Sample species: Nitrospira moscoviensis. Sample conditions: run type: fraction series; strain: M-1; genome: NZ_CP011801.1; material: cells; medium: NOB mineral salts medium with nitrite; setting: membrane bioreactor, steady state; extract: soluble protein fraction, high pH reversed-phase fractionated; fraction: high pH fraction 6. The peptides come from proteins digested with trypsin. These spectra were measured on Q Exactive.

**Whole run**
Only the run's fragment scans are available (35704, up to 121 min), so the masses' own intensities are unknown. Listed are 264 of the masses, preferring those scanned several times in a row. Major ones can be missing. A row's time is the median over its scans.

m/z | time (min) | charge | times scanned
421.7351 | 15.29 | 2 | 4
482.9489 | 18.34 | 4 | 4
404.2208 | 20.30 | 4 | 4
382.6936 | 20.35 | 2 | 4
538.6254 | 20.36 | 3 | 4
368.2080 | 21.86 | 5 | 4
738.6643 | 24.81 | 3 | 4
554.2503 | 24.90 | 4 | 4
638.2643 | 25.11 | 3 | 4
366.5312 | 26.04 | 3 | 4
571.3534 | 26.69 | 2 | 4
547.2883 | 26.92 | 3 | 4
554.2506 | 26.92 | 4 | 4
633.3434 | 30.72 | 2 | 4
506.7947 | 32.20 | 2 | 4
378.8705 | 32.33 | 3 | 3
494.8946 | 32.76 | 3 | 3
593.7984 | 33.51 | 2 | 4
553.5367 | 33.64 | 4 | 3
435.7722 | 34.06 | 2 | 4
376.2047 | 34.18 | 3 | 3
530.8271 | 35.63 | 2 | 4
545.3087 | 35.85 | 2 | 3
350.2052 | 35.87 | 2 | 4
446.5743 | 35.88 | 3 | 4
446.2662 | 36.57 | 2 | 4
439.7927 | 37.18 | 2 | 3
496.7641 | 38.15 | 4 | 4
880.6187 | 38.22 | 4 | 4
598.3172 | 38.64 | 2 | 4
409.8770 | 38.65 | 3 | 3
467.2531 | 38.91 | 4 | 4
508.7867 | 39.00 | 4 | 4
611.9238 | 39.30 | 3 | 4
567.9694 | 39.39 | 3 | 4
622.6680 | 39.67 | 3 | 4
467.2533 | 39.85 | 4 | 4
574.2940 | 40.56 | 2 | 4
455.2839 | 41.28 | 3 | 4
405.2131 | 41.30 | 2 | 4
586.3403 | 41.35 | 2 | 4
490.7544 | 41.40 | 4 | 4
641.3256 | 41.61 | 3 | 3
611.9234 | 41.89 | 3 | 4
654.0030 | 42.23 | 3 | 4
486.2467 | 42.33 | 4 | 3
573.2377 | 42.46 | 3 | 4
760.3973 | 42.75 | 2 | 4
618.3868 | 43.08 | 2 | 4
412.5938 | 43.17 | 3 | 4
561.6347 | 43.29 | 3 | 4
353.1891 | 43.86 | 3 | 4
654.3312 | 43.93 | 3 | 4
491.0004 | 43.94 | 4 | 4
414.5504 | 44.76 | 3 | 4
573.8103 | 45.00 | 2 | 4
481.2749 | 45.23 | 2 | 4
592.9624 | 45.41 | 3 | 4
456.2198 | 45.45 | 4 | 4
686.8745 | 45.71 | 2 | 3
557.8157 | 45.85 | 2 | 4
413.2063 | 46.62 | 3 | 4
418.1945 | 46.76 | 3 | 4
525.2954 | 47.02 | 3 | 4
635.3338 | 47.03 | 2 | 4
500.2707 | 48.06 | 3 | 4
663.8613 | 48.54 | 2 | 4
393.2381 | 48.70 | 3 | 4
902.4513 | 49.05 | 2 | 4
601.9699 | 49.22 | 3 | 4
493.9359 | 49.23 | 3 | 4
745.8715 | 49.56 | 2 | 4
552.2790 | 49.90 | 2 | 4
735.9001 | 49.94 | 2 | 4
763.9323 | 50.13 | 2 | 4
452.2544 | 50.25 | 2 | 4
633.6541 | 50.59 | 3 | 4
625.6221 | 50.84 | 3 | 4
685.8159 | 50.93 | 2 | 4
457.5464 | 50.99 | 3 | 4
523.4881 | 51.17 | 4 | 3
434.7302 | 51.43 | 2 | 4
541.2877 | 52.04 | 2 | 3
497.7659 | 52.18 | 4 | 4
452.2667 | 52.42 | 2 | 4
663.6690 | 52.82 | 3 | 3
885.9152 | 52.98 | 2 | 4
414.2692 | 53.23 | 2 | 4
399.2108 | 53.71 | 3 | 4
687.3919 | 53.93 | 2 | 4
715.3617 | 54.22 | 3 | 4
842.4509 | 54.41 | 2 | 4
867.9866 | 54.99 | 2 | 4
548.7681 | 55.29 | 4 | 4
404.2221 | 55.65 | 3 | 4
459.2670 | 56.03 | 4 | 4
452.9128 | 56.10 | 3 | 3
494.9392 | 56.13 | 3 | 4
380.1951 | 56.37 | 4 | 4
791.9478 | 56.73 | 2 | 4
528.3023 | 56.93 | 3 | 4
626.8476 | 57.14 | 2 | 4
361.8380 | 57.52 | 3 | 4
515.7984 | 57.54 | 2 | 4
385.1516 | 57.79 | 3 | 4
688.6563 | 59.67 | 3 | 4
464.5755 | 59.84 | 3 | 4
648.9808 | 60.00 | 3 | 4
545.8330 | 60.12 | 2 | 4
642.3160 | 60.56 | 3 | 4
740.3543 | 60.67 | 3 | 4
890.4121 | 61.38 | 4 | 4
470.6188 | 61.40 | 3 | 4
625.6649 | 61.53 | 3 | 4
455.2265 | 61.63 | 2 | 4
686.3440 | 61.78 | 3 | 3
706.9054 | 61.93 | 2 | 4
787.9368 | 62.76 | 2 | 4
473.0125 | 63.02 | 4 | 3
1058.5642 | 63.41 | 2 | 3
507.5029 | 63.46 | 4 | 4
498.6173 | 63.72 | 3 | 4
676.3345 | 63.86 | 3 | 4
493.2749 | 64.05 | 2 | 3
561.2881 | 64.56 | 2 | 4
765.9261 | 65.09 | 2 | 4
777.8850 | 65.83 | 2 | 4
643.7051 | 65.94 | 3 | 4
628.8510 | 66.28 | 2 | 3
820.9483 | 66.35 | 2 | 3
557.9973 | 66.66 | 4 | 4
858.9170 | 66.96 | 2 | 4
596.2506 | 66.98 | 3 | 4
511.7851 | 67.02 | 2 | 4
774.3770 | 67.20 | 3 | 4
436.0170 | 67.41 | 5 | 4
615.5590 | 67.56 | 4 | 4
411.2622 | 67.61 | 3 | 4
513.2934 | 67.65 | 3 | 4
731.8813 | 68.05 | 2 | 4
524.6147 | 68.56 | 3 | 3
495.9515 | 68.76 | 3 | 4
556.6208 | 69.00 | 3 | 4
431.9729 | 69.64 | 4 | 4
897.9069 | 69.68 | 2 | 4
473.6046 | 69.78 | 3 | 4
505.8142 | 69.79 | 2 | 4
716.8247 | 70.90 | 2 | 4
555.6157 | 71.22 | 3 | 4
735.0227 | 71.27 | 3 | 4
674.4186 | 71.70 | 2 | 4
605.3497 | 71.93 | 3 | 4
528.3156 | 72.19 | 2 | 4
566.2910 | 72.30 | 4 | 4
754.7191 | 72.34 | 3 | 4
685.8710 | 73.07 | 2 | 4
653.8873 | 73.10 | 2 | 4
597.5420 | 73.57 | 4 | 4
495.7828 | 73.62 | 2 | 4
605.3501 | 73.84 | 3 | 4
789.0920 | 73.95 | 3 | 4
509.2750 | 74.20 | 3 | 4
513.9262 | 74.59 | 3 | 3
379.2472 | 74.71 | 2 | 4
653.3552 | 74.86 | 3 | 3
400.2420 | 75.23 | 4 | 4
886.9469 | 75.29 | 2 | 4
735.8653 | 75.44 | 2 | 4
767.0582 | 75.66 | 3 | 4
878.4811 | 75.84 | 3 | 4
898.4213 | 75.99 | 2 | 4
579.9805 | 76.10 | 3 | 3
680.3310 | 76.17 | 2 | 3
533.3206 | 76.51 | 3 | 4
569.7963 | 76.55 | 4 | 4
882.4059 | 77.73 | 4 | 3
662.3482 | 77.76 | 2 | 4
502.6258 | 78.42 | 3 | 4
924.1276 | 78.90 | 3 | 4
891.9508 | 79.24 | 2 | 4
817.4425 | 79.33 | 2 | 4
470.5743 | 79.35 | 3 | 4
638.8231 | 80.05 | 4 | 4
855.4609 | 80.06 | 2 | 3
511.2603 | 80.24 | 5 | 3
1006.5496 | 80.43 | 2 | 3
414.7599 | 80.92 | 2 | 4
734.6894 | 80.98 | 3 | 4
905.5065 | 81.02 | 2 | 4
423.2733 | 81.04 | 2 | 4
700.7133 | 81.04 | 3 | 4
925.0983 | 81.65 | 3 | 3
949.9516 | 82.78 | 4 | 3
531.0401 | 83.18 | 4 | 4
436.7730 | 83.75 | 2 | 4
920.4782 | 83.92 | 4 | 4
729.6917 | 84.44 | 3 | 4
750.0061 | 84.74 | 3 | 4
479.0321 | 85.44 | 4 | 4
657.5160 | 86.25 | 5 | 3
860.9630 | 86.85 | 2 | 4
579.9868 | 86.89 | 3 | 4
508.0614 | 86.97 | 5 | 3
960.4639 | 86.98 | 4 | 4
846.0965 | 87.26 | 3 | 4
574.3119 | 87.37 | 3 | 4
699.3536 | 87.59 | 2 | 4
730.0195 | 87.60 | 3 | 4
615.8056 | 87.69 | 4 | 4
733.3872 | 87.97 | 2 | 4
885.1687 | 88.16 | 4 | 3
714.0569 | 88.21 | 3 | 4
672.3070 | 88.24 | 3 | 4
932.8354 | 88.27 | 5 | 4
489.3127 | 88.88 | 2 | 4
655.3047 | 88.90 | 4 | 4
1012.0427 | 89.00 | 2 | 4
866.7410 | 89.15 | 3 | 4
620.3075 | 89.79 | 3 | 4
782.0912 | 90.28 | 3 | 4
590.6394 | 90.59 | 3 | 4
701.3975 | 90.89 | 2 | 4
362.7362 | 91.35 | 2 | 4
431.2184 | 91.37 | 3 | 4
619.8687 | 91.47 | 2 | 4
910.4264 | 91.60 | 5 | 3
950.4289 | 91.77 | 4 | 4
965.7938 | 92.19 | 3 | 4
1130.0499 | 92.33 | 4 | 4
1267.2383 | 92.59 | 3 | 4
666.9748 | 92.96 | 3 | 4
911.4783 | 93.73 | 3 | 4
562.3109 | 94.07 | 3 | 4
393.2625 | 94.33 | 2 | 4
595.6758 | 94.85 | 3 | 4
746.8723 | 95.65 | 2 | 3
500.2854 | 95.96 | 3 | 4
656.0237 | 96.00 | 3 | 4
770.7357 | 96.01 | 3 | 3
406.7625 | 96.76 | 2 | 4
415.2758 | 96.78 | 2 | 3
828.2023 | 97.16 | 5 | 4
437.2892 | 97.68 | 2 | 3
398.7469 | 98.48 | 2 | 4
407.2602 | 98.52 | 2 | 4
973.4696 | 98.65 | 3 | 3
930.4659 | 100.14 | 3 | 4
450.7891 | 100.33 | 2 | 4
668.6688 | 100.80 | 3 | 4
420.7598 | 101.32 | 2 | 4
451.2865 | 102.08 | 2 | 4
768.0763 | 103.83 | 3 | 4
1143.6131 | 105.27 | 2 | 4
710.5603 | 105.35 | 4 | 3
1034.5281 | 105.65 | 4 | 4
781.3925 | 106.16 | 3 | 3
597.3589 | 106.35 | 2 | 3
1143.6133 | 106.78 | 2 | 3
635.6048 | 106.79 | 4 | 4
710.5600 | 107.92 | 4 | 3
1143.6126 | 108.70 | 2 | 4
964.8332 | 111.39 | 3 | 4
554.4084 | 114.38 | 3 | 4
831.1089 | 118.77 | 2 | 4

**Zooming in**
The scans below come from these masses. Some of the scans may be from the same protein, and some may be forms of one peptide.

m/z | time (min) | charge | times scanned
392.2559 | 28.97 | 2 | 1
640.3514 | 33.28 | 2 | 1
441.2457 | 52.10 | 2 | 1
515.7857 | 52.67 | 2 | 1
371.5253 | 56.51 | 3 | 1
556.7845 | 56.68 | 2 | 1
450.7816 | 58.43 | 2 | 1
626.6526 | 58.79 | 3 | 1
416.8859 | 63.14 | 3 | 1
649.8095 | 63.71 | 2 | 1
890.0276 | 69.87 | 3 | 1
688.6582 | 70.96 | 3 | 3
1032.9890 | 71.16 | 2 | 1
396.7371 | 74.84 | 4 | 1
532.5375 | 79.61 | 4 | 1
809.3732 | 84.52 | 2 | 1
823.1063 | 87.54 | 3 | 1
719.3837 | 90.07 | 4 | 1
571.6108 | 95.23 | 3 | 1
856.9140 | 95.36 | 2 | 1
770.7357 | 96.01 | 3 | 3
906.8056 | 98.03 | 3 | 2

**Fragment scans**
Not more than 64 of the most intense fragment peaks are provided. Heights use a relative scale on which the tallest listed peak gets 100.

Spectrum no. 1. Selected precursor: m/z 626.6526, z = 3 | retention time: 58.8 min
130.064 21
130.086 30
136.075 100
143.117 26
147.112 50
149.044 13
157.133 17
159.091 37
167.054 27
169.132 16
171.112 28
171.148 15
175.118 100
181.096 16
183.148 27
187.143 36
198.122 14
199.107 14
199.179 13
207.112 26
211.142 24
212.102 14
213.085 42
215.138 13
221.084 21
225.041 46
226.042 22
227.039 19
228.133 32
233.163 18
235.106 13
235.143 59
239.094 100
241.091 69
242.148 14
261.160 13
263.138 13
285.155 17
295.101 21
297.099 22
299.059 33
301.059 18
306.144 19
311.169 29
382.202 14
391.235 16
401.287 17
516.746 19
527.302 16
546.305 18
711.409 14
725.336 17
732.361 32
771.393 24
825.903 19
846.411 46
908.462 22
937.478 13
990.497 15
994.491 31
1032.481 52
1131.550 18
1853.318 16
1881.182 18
Assignment: VQTISFAVWNGENKER [very likely, 90%]
Peaks accounted for: 175.118 [y1], 732.361 [y6], 846.411 [y7], 1032.481 [y8], 516.746 [y8(2+)], 1131.550 [y9], 228.133 [b2], 311.169 [b3-H2O], 306.144 [int(SFA)], 159.091 [W immonium]

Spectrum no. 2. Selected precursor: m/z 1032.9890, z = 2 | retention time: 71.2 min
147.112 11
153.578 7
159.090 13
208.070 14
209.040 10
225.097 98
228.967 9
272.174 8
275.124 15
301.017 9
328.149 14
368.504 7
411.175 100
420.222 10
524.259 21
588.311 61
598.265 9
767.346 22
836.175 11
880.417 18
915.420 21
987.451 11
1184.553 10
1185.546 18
Assignment: SHWIAGDLPTAPDDPAWSK at M+1 [near certain, 99%]
Peaks accounted for: 147.112 [y1], 420.222 [y3], 588.311 [y5], 915.420 [y8], 1184.553 [y11], 225.097 [b2], 411.175 [b3], 524.259 [b4], 767.346 [b7], 159.090 [W immonium], 1185.546 [y11 isotope]

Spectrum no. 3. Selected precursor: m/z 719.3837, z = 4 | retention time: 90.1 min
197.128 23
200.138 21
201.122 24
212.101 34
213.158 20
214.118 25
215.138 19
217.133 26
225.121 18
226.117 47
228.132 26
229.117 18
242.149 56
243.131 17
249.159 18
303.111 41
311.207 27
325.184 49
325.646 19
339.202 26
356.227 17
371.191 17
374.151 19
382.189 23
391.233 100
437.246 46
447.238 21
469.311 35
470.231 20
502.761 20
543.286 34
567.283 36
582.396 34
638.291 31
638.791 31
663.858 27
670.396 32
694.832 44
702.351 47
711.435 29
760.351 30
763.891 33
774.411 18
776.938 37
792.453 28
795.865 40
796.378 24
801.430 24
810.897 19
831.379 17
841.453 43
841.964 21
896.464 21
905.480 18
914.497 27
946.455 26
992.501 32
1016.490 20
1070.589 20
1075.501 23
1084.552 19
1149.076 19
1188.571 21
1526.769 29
Assignment: STPQESHALLQEILQIPDQAELTRR at M+1 [very likely, 90%]
Peaks accounted for: 437.246 [y7(2+)], 543.286 [y9(2+)], 663.858 [y11(2+)], 776.938 [y13(2+)], 841.453 [y14(2+)], 905.480 [y15(2+)], 774.411 [b14(2+)], 992.501 [b18-NH3(2+)]

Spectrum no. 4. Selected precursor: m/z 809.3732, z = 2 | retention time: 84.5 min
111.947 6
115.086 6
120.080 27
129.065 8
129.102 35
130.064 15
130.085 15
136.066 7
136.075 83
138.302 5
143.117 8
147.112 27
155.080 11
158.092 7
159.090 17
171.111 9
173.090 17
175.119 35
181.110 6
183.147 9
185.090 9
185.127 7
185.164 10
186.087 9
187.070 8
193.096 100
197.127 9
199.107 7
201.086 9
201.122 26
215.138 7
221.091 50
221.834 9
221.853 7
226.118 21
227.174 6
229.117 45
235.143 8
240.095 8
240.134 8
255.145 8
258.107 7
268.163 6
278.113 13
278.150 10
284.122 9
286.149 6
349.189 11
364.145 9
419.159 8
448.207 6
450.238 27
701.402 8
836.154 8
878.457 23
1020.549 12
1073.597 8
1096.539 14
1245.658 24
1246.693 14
Assignment: GYEATSMSDLLTAMK [near certain, 99%]
Peaks accounted for: 147.112 [y1], 278.150 [y2], 349.189 [y3], 450.238 [y4], 878.457 [y8], 1096.539 [y10], 221.091 [b2], 129.102 [y1-H2O], 130.085 [y1-NH3], 193.096 [a2], 136.075 [Y immonium]

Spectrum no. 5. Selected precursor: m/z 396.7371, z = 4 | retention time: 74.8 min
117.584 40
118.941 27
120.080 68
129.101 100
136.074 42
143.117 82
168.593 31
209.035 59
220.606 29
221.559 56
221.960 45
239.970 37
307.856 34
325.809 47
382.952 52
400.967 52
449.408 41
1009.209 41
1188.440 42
Assignment: not identified

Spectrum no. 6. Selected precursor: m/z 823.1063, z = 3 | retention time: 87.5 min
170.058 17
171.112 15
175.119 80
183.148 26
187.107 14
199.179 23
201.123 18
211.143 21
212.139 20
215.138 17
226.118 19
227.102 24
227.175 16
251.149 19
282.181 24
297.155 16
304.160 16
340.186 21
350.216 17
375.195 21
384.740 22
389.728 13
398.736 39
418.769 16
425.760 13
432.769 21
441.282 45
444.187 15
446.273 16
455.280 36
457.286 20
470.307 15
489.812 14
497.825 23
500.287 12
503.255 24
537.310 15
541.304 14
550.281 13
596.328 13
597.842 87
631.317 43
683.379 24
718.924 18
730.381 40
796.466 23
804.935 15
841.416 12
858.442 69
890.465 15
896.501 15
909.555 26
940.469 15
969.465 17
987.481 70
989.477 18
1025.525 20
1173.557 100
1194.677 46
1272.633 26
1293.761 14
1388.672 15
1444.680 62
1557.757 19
Assignment: RATKPELLLGDVWEQVQQAER at M+1 [near certain, 99%]
Peaks accounted for: 175.119 [y1], 304.160 [y2], 375.195 [y3], 503.255 [y4], 631.317 [y5], 730.381 [y6], 858.442 [y7], 987.481 [y8], 1173.557 [y9], 1272.633 [y10], 1444.680 [y12], 1557.757 [y13], 457.286 [b4], 683.379 [b6], 796.466 [b7], 398.736 [b7(2+)], 909.555 [b8], 455.280 [b8(2+)], 1194.677 [b11], 597.842 [b11(2+)], 1293.761 [b12], 804.935 [b14(2+)], 841.416 [y7-NH3], 969.465 [y8-H2O], 537.310 [b5-NH3], 389.728 [b7-H2O(2+)], 446.273 [b8-H2O(2+)], 171.112 [int(LG)], 199.179 [int(LL-CO)], 227.102 [int(PE)], 227.175 [int(LL)], 340.186 [int(PEL)], 444.187 [int(WEQ)]

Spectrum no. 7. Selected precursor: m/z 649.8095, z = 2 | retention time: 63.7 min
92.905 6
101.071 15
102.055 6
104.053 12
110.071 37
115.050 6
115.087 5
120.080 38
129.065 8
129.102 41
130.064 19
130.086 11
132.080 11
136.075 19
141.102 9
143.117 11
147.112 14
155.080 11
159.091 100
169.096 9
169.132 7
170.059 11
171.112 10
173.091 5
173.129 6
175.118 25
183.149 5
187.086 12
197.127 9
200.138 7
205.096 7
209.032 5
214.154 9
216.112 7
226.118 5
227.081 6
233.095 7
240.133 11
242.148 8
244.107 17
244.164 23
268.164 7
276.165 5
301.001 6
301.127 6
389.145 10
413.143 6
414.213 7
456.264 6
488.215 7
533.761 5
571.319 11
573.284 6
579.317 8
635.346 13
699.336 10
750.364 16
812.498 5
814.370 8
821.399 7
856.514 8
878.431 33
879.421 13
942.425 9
Assignment: LGWGADYM[Oxidation]LTR [near certain, 99%]
Peaks accounted for: 175.118 [y1], 276.165 [y2], 699.336 [y5], 814.370 [y6], 942.425 [y8], 171.112 [b2], 414.213 [b4], 635.346 [y5-CH4SO], 878.431 [y8-CH4SO], 143.117 [a2], 301.127 [int(GWG)], 104.053 [M immonium], 136.075 [Y immonium], 159.091 [W immonium]

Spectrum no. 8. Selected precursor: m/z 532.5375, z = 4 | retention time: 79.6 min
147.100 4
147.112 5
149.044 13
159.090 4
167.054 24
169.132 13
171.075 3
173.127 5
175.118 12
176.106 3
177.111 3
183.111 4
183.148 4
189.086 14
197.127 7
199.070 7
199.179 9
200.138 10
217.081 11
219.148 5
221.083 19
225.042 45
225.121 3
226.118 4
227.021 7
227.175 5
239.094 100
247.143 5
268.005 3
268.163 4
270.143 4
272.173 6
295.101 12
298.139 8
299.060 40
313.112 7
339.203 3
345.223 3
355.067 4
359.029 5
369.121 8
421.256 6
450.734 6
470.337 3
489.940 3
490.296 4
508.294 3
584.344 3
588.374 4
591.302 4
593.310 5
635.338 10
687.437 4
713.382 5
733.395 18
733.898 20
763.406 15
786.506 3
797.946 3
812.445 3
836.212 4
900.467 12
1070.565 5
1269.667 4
Assignment: DTVFAKPVAQGLHGLGDVFR [very likely, 90%]
Peaks accounted for: 175.118 [y1], 421.256 [y3], 593.310 [y5], 763.406 [y7], 900.467 [y8], 450.734 [y8(2+)], 1070.565 [y10], 1269.667 [y12], 635.338 [y12(2+)], 733.395 [y14(2+)], 217.081 [b2], 591.302 [y11-NH3(2+)], 199.070 [b2-H2O], 298.139 [b3-H2O], 189.086 [a2], 268.163 [int(PVA)], 733.898 [y14(2+) isotope]

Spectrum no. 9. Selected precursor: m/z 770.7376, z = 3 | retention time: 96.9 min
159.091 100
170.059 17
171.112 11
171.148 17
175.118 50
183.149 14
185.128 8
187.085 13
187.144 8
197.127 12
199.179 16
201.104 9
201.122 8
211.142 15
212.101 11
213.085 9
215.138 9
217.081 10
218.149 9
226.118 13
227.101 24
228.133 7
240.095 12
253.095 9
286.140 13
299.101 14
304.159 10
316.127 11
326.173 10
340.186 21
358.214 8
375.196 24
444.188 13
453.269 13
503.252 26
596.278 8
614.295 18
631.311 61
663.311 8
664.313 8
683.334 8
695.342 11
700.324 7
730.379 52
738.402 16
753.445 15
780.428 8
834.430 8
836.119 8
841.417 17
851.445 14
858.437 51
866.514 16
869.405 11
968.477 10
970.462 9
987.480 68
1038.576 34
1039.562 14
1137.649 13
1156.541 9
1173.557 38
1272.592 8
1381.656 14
Assignment: ATKPELLLGDVWEQVQQAER [near certain, 99%]
Peaks accounted for: 175.118 [y1], 304.159 [y2], 375.196 [y3], 503.252 [y4], 631.311 [y5], 730.379 [y6], 858.437 [y7], 987.480 [y8], 1173.557 [y9], 753.445 [b7], 1038.576 [b10], 1137.649 [b11], 841.417 [y7-NH3], 1156.541 [y9-NH3], 453.269 [b9-H2O(2+)], 171.112 [int(LG)], 227.101 [int(PE)], 228.133 [int(QV)], 286.140 [int(LGD)], 316.127 [int(WE)], 340.186 [int(PEL)], 444.188 [int(WEQ)], 159.091 [W immonium]

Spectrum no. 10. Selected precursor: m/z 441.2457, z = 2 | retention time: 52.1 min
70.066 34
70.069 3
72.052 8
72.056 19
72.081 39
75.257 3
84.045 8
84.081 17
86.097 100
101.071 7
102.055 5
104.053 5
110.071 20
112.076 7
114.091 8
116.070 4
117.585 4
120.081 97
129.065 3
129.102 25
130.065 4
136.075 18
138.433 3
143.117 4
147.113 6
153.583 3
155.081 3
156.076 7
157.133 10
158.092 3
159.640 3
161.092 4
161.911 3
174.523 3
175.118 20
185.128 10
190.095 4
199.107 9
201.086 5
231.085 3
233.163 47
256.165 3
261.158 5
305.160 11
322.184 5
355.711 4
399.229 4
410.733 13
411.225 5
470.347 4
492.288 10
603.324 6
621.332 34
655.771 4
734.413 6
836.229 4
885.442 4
Assignment: FIEAVFR [very likely, 95%]
Peaks accounted for: 175.118 [y1], 322.184 [y2], 492.288 [y4], 621.332 [y5], 734.413 [y6], 261.158 [b2], 158.092 [y1-NH3], 305.160 [y2-NH3], 603.324 [y5-H2O], 233.163 [a2], 201.086 [int(EA)], 72.081 [V immonium], 84.045 [E-H2O immonium], 86.097 [L/I immonium], 102.055 [E immonium], 120.081 [F immonium]

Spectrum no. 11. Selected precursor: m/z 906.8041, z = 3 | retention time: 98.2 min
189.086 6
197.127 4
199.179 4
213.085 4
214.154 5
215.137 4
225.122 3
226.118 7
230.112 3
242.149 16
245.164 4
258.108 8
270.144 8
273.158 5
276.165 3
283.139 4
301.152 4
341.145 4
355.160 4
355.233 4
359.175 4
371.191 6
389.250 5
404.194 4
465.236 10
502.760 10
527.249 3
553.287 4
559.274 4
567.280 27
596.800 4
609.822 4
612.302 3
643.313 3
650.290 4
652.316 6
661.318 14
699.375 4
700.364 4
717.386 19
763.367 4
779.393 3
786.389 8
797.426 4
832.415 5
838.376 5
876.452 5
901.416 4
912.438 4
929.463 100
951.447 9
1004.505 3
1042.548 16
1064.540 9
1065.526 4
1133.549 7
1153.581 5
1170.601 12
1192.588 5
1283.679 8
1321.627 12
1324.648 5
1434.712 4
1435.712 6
Assignment: STPQESHALLQEILQIPDQAELTR at M+1 [near certain, 99%]
Peaks accounted for: 276.165 [y2], 389.250 [y3], 717.386 [y6], 832.415 [y7], 929.463 [y8], 465.236 [y8(2+)], 1042.548 [y9], 1170.601 [y10], 1283.679 [y11], 189.086 [b2], 951.447 [b9], 1064.540 [b10], 1192.588 [b11], 596.800 [b11(2+)], 1321.627 [b12], 661.318 [b12(2+)], 1434.712 [b13], 699.375 [y6-H2O], 700.364 [y6-NH3], 912.438 [y8-NH3], 1153.581 [y10-NH3], 652.316 [b12-H2O(2+)], 197.127 [int(LT-H2O)], 213.085 [int(PD)], 214.154 [int(LQ-CO)], 215.137 [int(LT)], 226.118 [int(PQ)], 230.112 [int(QE-CO)], 242.149 [int(LQ)], 258.108 [int(QE)], 341.145 [int(PDQ)], 355.160 [int(PQE)], 355.233 [int(LLQ)], 371.191 [int(LQE)], 650.290 [int(PQESHA)], 1435.712 [b13 isotope]

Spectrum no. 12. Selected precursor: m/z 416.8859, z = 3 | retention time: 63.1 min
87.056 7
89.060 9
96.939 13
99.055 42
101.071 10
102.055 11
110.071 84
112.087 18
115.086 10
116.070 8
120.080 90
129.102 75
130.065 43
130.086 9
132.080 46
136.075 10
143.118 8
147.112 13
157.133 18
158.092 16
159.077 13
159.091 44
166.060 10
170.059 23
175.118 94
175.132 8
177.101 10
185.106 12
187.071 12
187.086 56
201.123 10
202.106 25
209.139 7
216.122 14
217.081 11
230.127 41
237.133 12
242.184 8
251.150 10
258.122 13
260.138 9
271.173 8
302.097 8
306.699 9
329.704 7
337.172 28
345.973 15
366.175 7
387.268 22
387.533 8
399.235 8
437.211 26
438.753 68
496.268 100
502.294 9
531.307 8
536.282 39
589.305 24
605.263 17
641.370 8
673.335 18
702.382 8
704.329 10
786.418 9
Assignment: AWDAFRDVIR [near certain, 99%]
Peaks accounted for: 175.118 [y1], 387.268 [y3], 502.294 [y4], 329.704 [y5(2+)], 438.753 [y7(2+)], 496.268 [y8(2+)], 589.305 [y9(2+)], 258.122 [b2], 158.092 [y1-NH3], 271.173 [y2-NH3], 641.370 [y5-NH3], 230.127 [a2], 112.087 [R-NH3 immonium], 120.080 [F immonium], 159.091 [W immonium]

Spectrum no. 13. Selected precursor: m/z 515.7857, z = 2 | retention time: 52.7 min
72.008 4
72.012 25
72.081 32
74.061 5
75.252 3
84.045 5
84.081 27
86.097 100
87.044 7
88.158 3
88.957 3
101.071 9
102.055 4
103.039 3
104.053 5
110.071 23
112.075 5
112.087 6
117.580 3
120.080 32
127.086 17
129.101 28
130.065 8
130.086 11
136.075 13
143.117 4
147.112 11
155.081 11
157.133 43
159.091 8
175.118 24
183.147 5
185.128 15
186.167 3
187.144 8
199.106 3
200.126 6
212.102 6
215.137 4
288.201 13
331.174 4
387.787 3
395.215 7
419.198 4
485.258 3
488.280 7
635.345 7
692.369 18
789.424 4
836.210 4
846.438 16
Assignment: AIGPGFAELR [near certain, 99%]
Peaks accounted for: 175.118 [y1], 288.201 [y2], 488.280 [y4], 635.345 [y5], 692.369 [y6], 789.424 [y7], 395.215 [y7(2+)], 846.438 [y8], 185.128 [b2], 157.133 [a2], 127.086 [int(GP-CO)], 155.081 [int(GP)], 212.102 [int(GPG)], 84.045 [E-H2O immonium], 86.097 [L/I immonium], 102.055 [E immonium], 112.087 [R-NH3 immonium], 120.080 [F immonium]

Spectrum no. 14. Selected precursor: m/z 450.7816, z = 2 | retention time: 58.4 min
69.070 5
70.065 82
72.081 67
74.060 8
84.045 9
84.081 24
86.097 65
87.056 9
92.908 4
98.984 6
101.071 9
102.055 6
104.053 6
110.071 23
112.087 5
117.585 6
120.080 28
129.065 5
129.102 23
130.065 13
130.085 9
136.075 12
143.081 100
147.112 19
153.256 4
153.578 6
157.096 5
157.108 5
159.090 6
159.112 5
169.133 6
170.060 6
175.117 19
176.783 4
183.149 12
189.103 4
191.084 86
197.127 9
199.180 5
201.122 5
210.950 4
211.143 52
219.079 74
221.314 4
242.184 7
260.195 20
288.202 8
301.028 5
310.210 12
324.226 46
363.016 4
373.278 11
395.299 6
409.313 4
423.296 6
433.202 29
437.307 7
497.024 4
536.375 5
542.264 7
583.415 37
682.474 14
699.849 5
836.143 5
Assignment: SMVPLILK [near certain, 99%]
Peaks accounted for: 147.112 [y1], 260.195 [y2], 373.278 [y3], 583.415 [y5], 682.474 [y6], 219.079 [b2], 129.102 [y1-H2O], 130.085 [y1-NH3], 242.184 [y2-H2O], 191.084 [a2], 169.133 [int(VP-CO)], 183.149 [int(PL-CO)], 197.127 [int(VP)], 211.143 [int(PL)], 310.210 [int(VPL)], 324.226 [int(PLI)], 423.296 [int(VPLI)], 437.307 [int(PLIL)], 70.065 [P immonium], 72.081 [V immonium], 84.081 [K-NH3 immonium], 86.097 [L/I immonium], 104.053 [M immonium]

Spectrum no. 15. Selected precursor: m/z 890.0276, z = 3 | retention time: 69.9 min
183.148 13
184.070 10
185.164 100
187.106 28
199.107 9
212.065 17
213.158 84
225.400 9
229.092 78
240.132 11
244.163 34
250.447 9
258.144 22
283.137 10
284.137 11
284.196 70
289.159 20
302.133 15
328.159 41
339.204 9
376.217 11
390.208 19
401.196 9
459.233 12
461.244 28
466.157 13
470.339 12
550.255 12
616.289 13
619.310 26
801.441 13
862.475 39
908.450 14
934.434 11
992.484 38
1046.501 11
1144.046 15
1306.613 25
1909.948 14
Assignment: unassigned

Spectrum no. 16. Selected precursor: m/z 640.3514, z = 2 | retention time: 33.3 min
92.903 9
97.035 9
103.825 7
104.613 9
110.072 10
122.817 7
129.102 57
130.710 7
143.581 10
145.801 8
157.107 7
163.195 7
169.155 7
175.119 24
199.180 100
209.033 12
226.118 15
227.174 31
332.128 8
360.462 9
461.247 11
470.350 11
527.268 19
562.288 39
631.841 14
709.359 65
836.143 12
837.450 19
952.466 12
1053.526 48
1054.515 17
Assignment: ILTGAGTKESFR [likely, 70%]
Peaks accounted for: 175.119 [y1], 1053.526 [y10], 527.268 [y10(2+)], 227.174 [b2], 157.107 [y1-H2O], 199.180 [a2], 631.841 [parent-NH3(2+)]

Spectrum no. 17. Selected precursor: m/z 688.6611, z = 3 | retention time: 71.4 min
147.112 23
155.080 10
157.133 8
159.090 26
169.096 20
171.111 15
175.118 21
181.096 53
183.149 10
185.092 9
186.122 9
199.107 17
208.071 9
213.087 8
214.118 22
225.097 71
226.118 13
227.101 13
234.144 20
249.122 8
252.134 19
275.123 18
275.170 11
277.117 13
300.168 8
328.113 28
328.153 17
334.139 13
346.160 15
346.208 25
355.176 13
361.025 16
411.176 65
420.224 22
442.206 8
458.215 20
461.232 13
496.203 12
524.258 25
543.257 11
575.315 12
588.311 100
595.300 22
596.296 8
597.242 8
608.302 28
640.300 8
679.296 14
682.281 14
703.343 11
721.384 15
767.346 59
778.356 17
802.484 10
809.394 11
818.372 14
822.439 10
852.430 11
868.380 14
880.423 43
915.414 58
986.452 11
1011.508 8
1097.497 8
Assignment: SHWIAGDLPTAPDDPAWSK [near certain, 99%]
Peaks accounted for: 147.112 [y1], 234.144 [y2], 420.224 [y3], 588.311 [y5], 703.343 [y6], 818.372 [y7], 915.414 [y8], 458.215 [y8(2+)], 986.452 [y9], 225.097 [b2], 411.176 [b3], 524.258 [b4], 595.300 [b5], 767.346 [b7], 880.423 [b8], 778.356 [b15-H2O(2+)], 852.430 [a8], 169.096 [int(AP)], 171.111 [int(PT-CO)], 181.096 [int(PT-H2O)], 185.092 [int(PD-CO)], 199.107 [int(PT)], 213.087 [int(PD)], 300.168 [int(WI)], 328.113 [int(PDD)], 355.176 [int(PAW)], 442.206 [int(PAWS)], 496.203 [int(PDDPA)], 682.281 [int(PDDPAW)], 159.090 [W immonium]

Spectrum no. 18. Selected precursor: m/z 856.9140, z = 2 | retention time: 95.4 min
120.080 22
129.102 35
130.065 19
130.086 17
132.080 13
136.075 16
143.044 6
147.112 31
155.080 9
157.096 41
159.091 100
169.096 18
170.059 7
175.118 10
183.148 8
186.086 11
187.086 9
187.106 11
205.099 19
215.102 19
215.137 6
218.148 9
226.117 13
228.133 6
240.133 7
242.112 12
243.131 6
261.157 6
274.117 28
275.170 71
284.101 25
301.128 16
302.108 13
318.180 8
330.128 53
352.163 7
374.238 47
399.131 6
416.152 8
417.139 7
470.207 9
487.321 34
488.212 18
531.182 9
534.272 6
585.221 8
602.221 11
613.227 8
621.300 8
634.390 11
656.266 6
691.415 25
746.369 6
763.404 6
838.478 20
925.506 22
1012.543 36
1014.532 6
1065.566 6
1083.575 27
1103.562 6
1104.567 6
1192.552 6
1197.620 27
Assignment: VDDWNASSFGFLVGAK [near certain, 99%]
Peaks accounted for: 147.112 [y1], 218.148 [y2], 275.170 [y3], 374.238 [y4], 487.321 [y5], 634.390 [y6], 691.415 [y7], 838.478 [y8], 925.506 [y9], 1012.543 [y10], 1083.575 [y11], 1197.620 [y12], 215.102 [b2], 330.128 [b3], 129.102 [y1-H2O], 130.086 [y1-NH3], 1065.566 [y11-H2O], 613.227 [b5-NH3], 187.106 [a2], 157.096 [int(VG)], 186.086 [int(NA)], 228.133 [int(VGA)], 261.157 [int(FL)], 301.128 [int(WN)], 318.180 [int(GFL)], 352.163 [int(FGF)], 416.152 [int(DWN)], 417.139 [int(DDW)], 531.182 [int(DDWN)], 120.080 [F immonium], 159.091 [W immonium]

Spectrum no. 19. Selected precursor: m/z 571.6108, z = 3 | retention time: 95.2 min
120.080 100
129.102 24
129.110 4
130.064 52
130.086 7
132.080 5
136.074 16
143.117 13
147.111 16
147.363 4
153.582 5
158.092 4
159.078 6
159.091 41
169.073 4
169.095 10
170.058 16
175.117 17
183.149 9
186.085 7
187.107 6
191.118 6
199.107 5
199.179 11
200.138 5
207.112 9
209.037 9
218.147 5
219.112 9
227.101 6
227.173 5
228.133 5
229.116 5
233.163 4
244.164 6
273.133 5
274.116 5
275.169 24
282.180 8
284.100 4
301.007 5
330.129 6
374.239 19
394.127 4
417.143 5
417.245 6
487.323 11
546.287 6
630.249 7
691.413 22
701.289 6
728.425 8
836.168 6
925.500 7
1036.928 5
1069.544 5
Same neutral mass as scan 18, in a different charge state and at about the same time. Recurring here: that scan's b3, y1, y2, y3, y4, y5, y7 and y9.
Assignment: VDDWNASSFGFLVGAK [near certain, 99%]
Peaks accounted for: 147.111 [y1], 218.147 [y2], 275.169 [y3], 374.239 [y4], 487.323 [y5], 244.164 [y5(2+)], 691.413 [y7], 925.500 [y9], 330.129 [b3], 630.249 [b5], 701.289 [b6], 129.102 [y1-H2O], 130.086 [y1-NH3], 200.138 [y2-H2O], 187.107 [a2], 158.092 [int(NA-CO)], 186.085 [int(NA)], 228.133 [int(VGA)], 417.245 [int(GFLV)], 120.080 [F immonium], 159.091 [W immonium]

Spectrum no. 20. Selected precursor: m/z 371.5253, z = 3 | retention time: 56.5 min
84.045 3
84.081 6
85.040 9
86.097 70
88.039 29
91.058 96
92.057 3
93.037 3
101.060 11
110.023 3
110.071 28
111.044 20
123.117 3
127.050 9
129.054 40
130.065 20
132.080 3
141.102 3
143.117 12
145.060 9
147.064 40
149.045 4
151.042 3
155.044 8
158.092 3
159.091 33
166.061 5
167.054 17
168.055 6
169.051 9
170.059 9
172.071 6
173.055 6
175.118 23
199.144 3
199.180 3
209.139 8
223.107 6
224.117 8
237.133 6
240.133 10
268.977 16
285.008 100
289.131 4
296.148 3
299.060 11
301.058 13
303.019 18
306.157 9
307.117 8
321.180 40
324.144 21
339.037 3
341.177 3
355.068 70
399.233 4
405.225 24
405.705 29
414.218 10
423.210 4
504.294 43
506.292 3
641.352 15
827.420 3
Assignment: DGIWHVVMR [near certain, 99%]
Peaks accounted for: 175.118 [y1], 306.157 [y2], 405.225 [y3], 504.294 [y4], 641.352 [y5], 321.180 [y5(2+)], 414.218 [y6(2+)], 173.055 [b2], 158.092 [y1-NH3], 289.131 [y2-NH3], 405.705 [y6-NH3(2+)], 155.044 [b2-H2O], 88.039 [a1], 145.060 [a2], 423.210 [int(WHV)], 86.097 [L/I immonium], 110.071 [H immonium], 159.091 [W immonium]

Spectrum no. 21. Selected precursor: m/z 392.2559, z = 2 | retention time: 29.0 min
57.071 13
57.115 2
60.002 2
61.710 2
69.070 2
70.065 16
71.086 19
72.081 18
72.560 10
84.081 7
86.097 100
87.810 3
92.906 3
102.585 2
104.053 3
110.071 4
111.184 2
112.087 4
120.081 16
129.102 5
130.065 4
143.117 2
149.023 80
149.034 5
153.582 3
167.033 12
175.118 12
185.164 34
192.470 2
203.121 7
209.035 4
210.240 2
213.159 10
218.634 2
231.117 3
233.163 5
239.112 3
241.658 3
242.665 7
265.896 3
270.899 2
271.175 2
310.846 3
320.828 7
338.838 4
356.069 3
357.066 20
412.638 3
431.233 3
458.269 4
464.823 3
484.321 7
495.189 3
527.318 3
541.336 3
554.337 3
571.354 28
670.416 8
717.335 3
Assignment: IVSPVLR [very likely, 90%]
Peaks accounted for: 175.118 [y1], 484.321 [y4], 242.665 [y4(2+)], 571.354 [y5], 670.416 [y6], 213.159 [b2], 271.175 [y2-NH3], 185.164 [a2], 70.065 [P immonium], 72.081 [V immonium], 86.097 [L/I immonium], 112.087 [R-NH3 immonium]

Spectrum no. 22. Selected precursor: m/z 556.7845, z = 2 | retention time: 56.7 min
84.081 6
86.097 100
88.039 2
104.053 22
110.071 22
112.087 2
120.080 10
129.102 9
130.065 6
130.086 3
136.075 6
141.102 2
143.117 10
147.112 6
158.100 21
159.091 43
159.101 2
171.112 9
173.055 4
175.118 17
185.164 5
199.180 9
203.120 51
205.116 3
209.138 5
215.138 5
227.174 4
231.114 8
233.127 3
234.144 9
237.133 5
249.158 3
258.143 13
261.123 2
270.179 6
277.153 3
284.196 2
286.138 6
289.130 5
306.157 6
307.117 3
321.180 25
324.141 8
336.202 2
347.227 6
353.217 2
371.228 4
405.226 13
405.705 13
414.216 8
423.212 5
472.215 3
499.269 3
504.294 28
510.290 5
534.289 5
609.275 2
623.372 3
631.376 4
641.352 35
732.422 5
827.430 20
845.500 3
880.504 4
The same neutral mass as scan 20, at another charge and at about the same time. Shared peaks include that scan's b2, y1, y2, y3, y4, y5, y5(2+) and y6(2+).
Assignment: DGIWHVVMR [near certain, 99%]
Peaks accounted for: 175.118 [y1], 306.157 [y2], 405.226 [y3], 504.294 [y4], 641.352 [y5], 321.180 [y5(2+)], 827.430 [y6], 414.216 [y6(2+)], 499.269 [y8(2+)], 173.055 [b2], 286.138 [b3], 472.215 [b4], 609.275 [b5], 289.130 [y2-NH3], 405.705 [y6-NH3(2+)], 88.039 [a1], 258.143 [a3], 143.117 [int(GI-CO)], 171.112 [int(GI)], 209.138 [int(HV-CO)], 237.133 [int(HV)], 324.141 [int(WH)], 336.202 [int(HVV)], 423.212 [int(WHV)], 86.097 [L/I immonium], 104.053 [M immonium], 110.071 [H immonium], 112.087 [R-NH3 immonium], 159.091 [W immonium]
Probably co-isolated: MVSGILYISK/2 at m/z 555.81, with 147.112 [y1], 231.114 [b2], 234.144 [y2], 347.227 [y3], 510.290 [y4], 623.372 [y5], 880.504 [y8]

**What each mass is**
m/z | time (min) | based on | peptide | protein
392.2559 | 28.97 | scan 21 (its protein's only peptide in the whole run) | IVSPVLR | EVE domain-containing protein (A0A0K2G9Z4) (rests on one peptide)
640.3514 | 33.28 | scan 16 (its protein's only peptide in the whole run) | ILTGAGTKESFR (uncertain) | UPF0301 protein NITMOv2_3594 (A0A0K2GGC1), if the peptide is right (rests on one peptide)
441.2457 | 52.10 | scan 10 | FIEAVFR | DNA-binding transcriptional regulator, tetR-type (A0A0K2GI50)
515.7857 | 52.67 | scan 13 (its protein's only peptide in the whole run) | AIGPGFAELR | Bifunctional deaminase-reductase domain protein (A0A0K2G8S9) (rests on one peptide)
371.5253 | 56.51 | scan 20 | DGIWHVVMR | Putative Nitrite oxidoreductase, membrane subunit (A0A0K2GGP7)
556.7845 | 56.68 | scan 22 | DGIWHVVMR | Putative Nitrite oxidoreductase, membrane subunit (A0A0K2GGP7)
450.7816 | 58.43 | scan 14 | SMVPLILK | DNA-binding transcriptional regulator, tetR-type (A0A0K2GI50)
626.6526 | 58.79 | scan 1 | VQTISFAVWNGENKER | Putative Nitrite oxidoreductase, membrane subunit (A0A0K2GGP7)
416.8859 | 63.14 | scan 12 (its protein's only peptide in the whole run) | AWDAFRDVIR | Uncharacterized protein (A0A0K2GCS9) (rests on one peptide)
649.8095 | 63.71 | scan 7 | LGWGADYM[Oxidation]LTR | Outer membrane protein beta-barrel domain-containing protein (A0A0K2G798)
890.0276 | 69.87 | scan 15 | not assigned | -
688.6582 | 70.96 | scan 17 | SHWIAGDLPTAPDDPAWSK | Putative Nitrite oxidoreductase, membrane subunit (A0A0K2GGP7)
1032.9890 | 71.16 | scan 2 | SHWIAGDLPTAPDDPAWSK at M+1 | Putative Nitrite oxidoreductase, membrane subunit (A0A0K2GGP7)
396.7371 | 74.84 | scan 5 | not assigned | -
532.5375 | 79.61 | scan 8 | DTVFAKPVAQGLHGLGDVFR | DNA-binding transcriptional regulator, tetR-type (A0A0K2GI50)
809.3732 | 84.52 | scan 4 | GYEATSMSDLLTAMK | DNA-binding transcriptional regulator, tetR-type (A0A0K2GI50)
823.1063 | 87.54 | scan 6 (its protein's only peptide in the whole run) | RATKPELLLGDVWEQVQQAER at M+1 | Putative HTH-type transcriptional regulator, rrf2 family (A0A0K2G719) (rests on one peptide)
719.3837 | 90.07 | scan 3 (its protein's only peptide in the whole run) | STPQESHALLQEILQIPDQAELTRR at M+1 | EVE domain-containing protein (A0A0K2G9Z4) (rests on one peptide)
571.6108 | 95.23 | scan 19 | VDDWNASSFGFLVGAK | Outer membrane protein beta-barrel domain-containing protein (A0A0K2G798)
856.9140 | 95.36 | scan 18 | VDDWNASSFGFLVGAK | Outer membrane protein beta-barrel domain-containing protein (A0A0K2G798)
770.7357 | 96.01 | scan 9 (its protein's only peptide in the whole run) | ATKPELLLGDVWEQVQQAER | Putative HTH-type transcriptional regulator, rrf2 family (A0A0K2G719) (rests on one peptide)
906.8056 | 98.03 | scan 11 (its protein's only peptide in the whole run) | STPQESHALLQEILQIPDQAELTR at M+1 | EVE domain-containing protein (A0A0K2G9Z4) (rests on one peptide)

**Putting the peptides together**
- Scans 1, 2, 17, 20 and 22: 3 peptides of Putative Nitrite oxidoreductase, membrane subunit (NITMOv2_3617, A0A0K2GGP7). These scans cover residues 45-63, 215-223 and 242-257 of its 277 residues.
- Scans 3, 11 and 21: 3 peptides of EVE domain-containing protein (NITMOv2_1337, A0A0K2G9Z4). These scans cover residues 65-71 and 102-126 of its 154 residues.
- Scans 4, 8, 10 and 14: 4 peptides of DNA-binding transcriptional regulator, tetR-type (NITMOv2_4232, A0A0K2GI50). These scans cover residues 26-40, 85-91, 119-138 and 185-192 of its 195 residues.
- Scans 6 and 9: 2 peptides of Putative HTH-type transcriptional regulator, rrf2 family (NITMOv2_0333, A0A0K2G719). These scans cover residues 101-121 of its 149 residues.
- Scans 7, 18 and 19: 2 peptides of Outer membrane protein beta-barrel domain-containing protein (NITMOv2_0306, A0A0K2G798). These scans cover residues 163-173 and 197-212 of its 215 residues.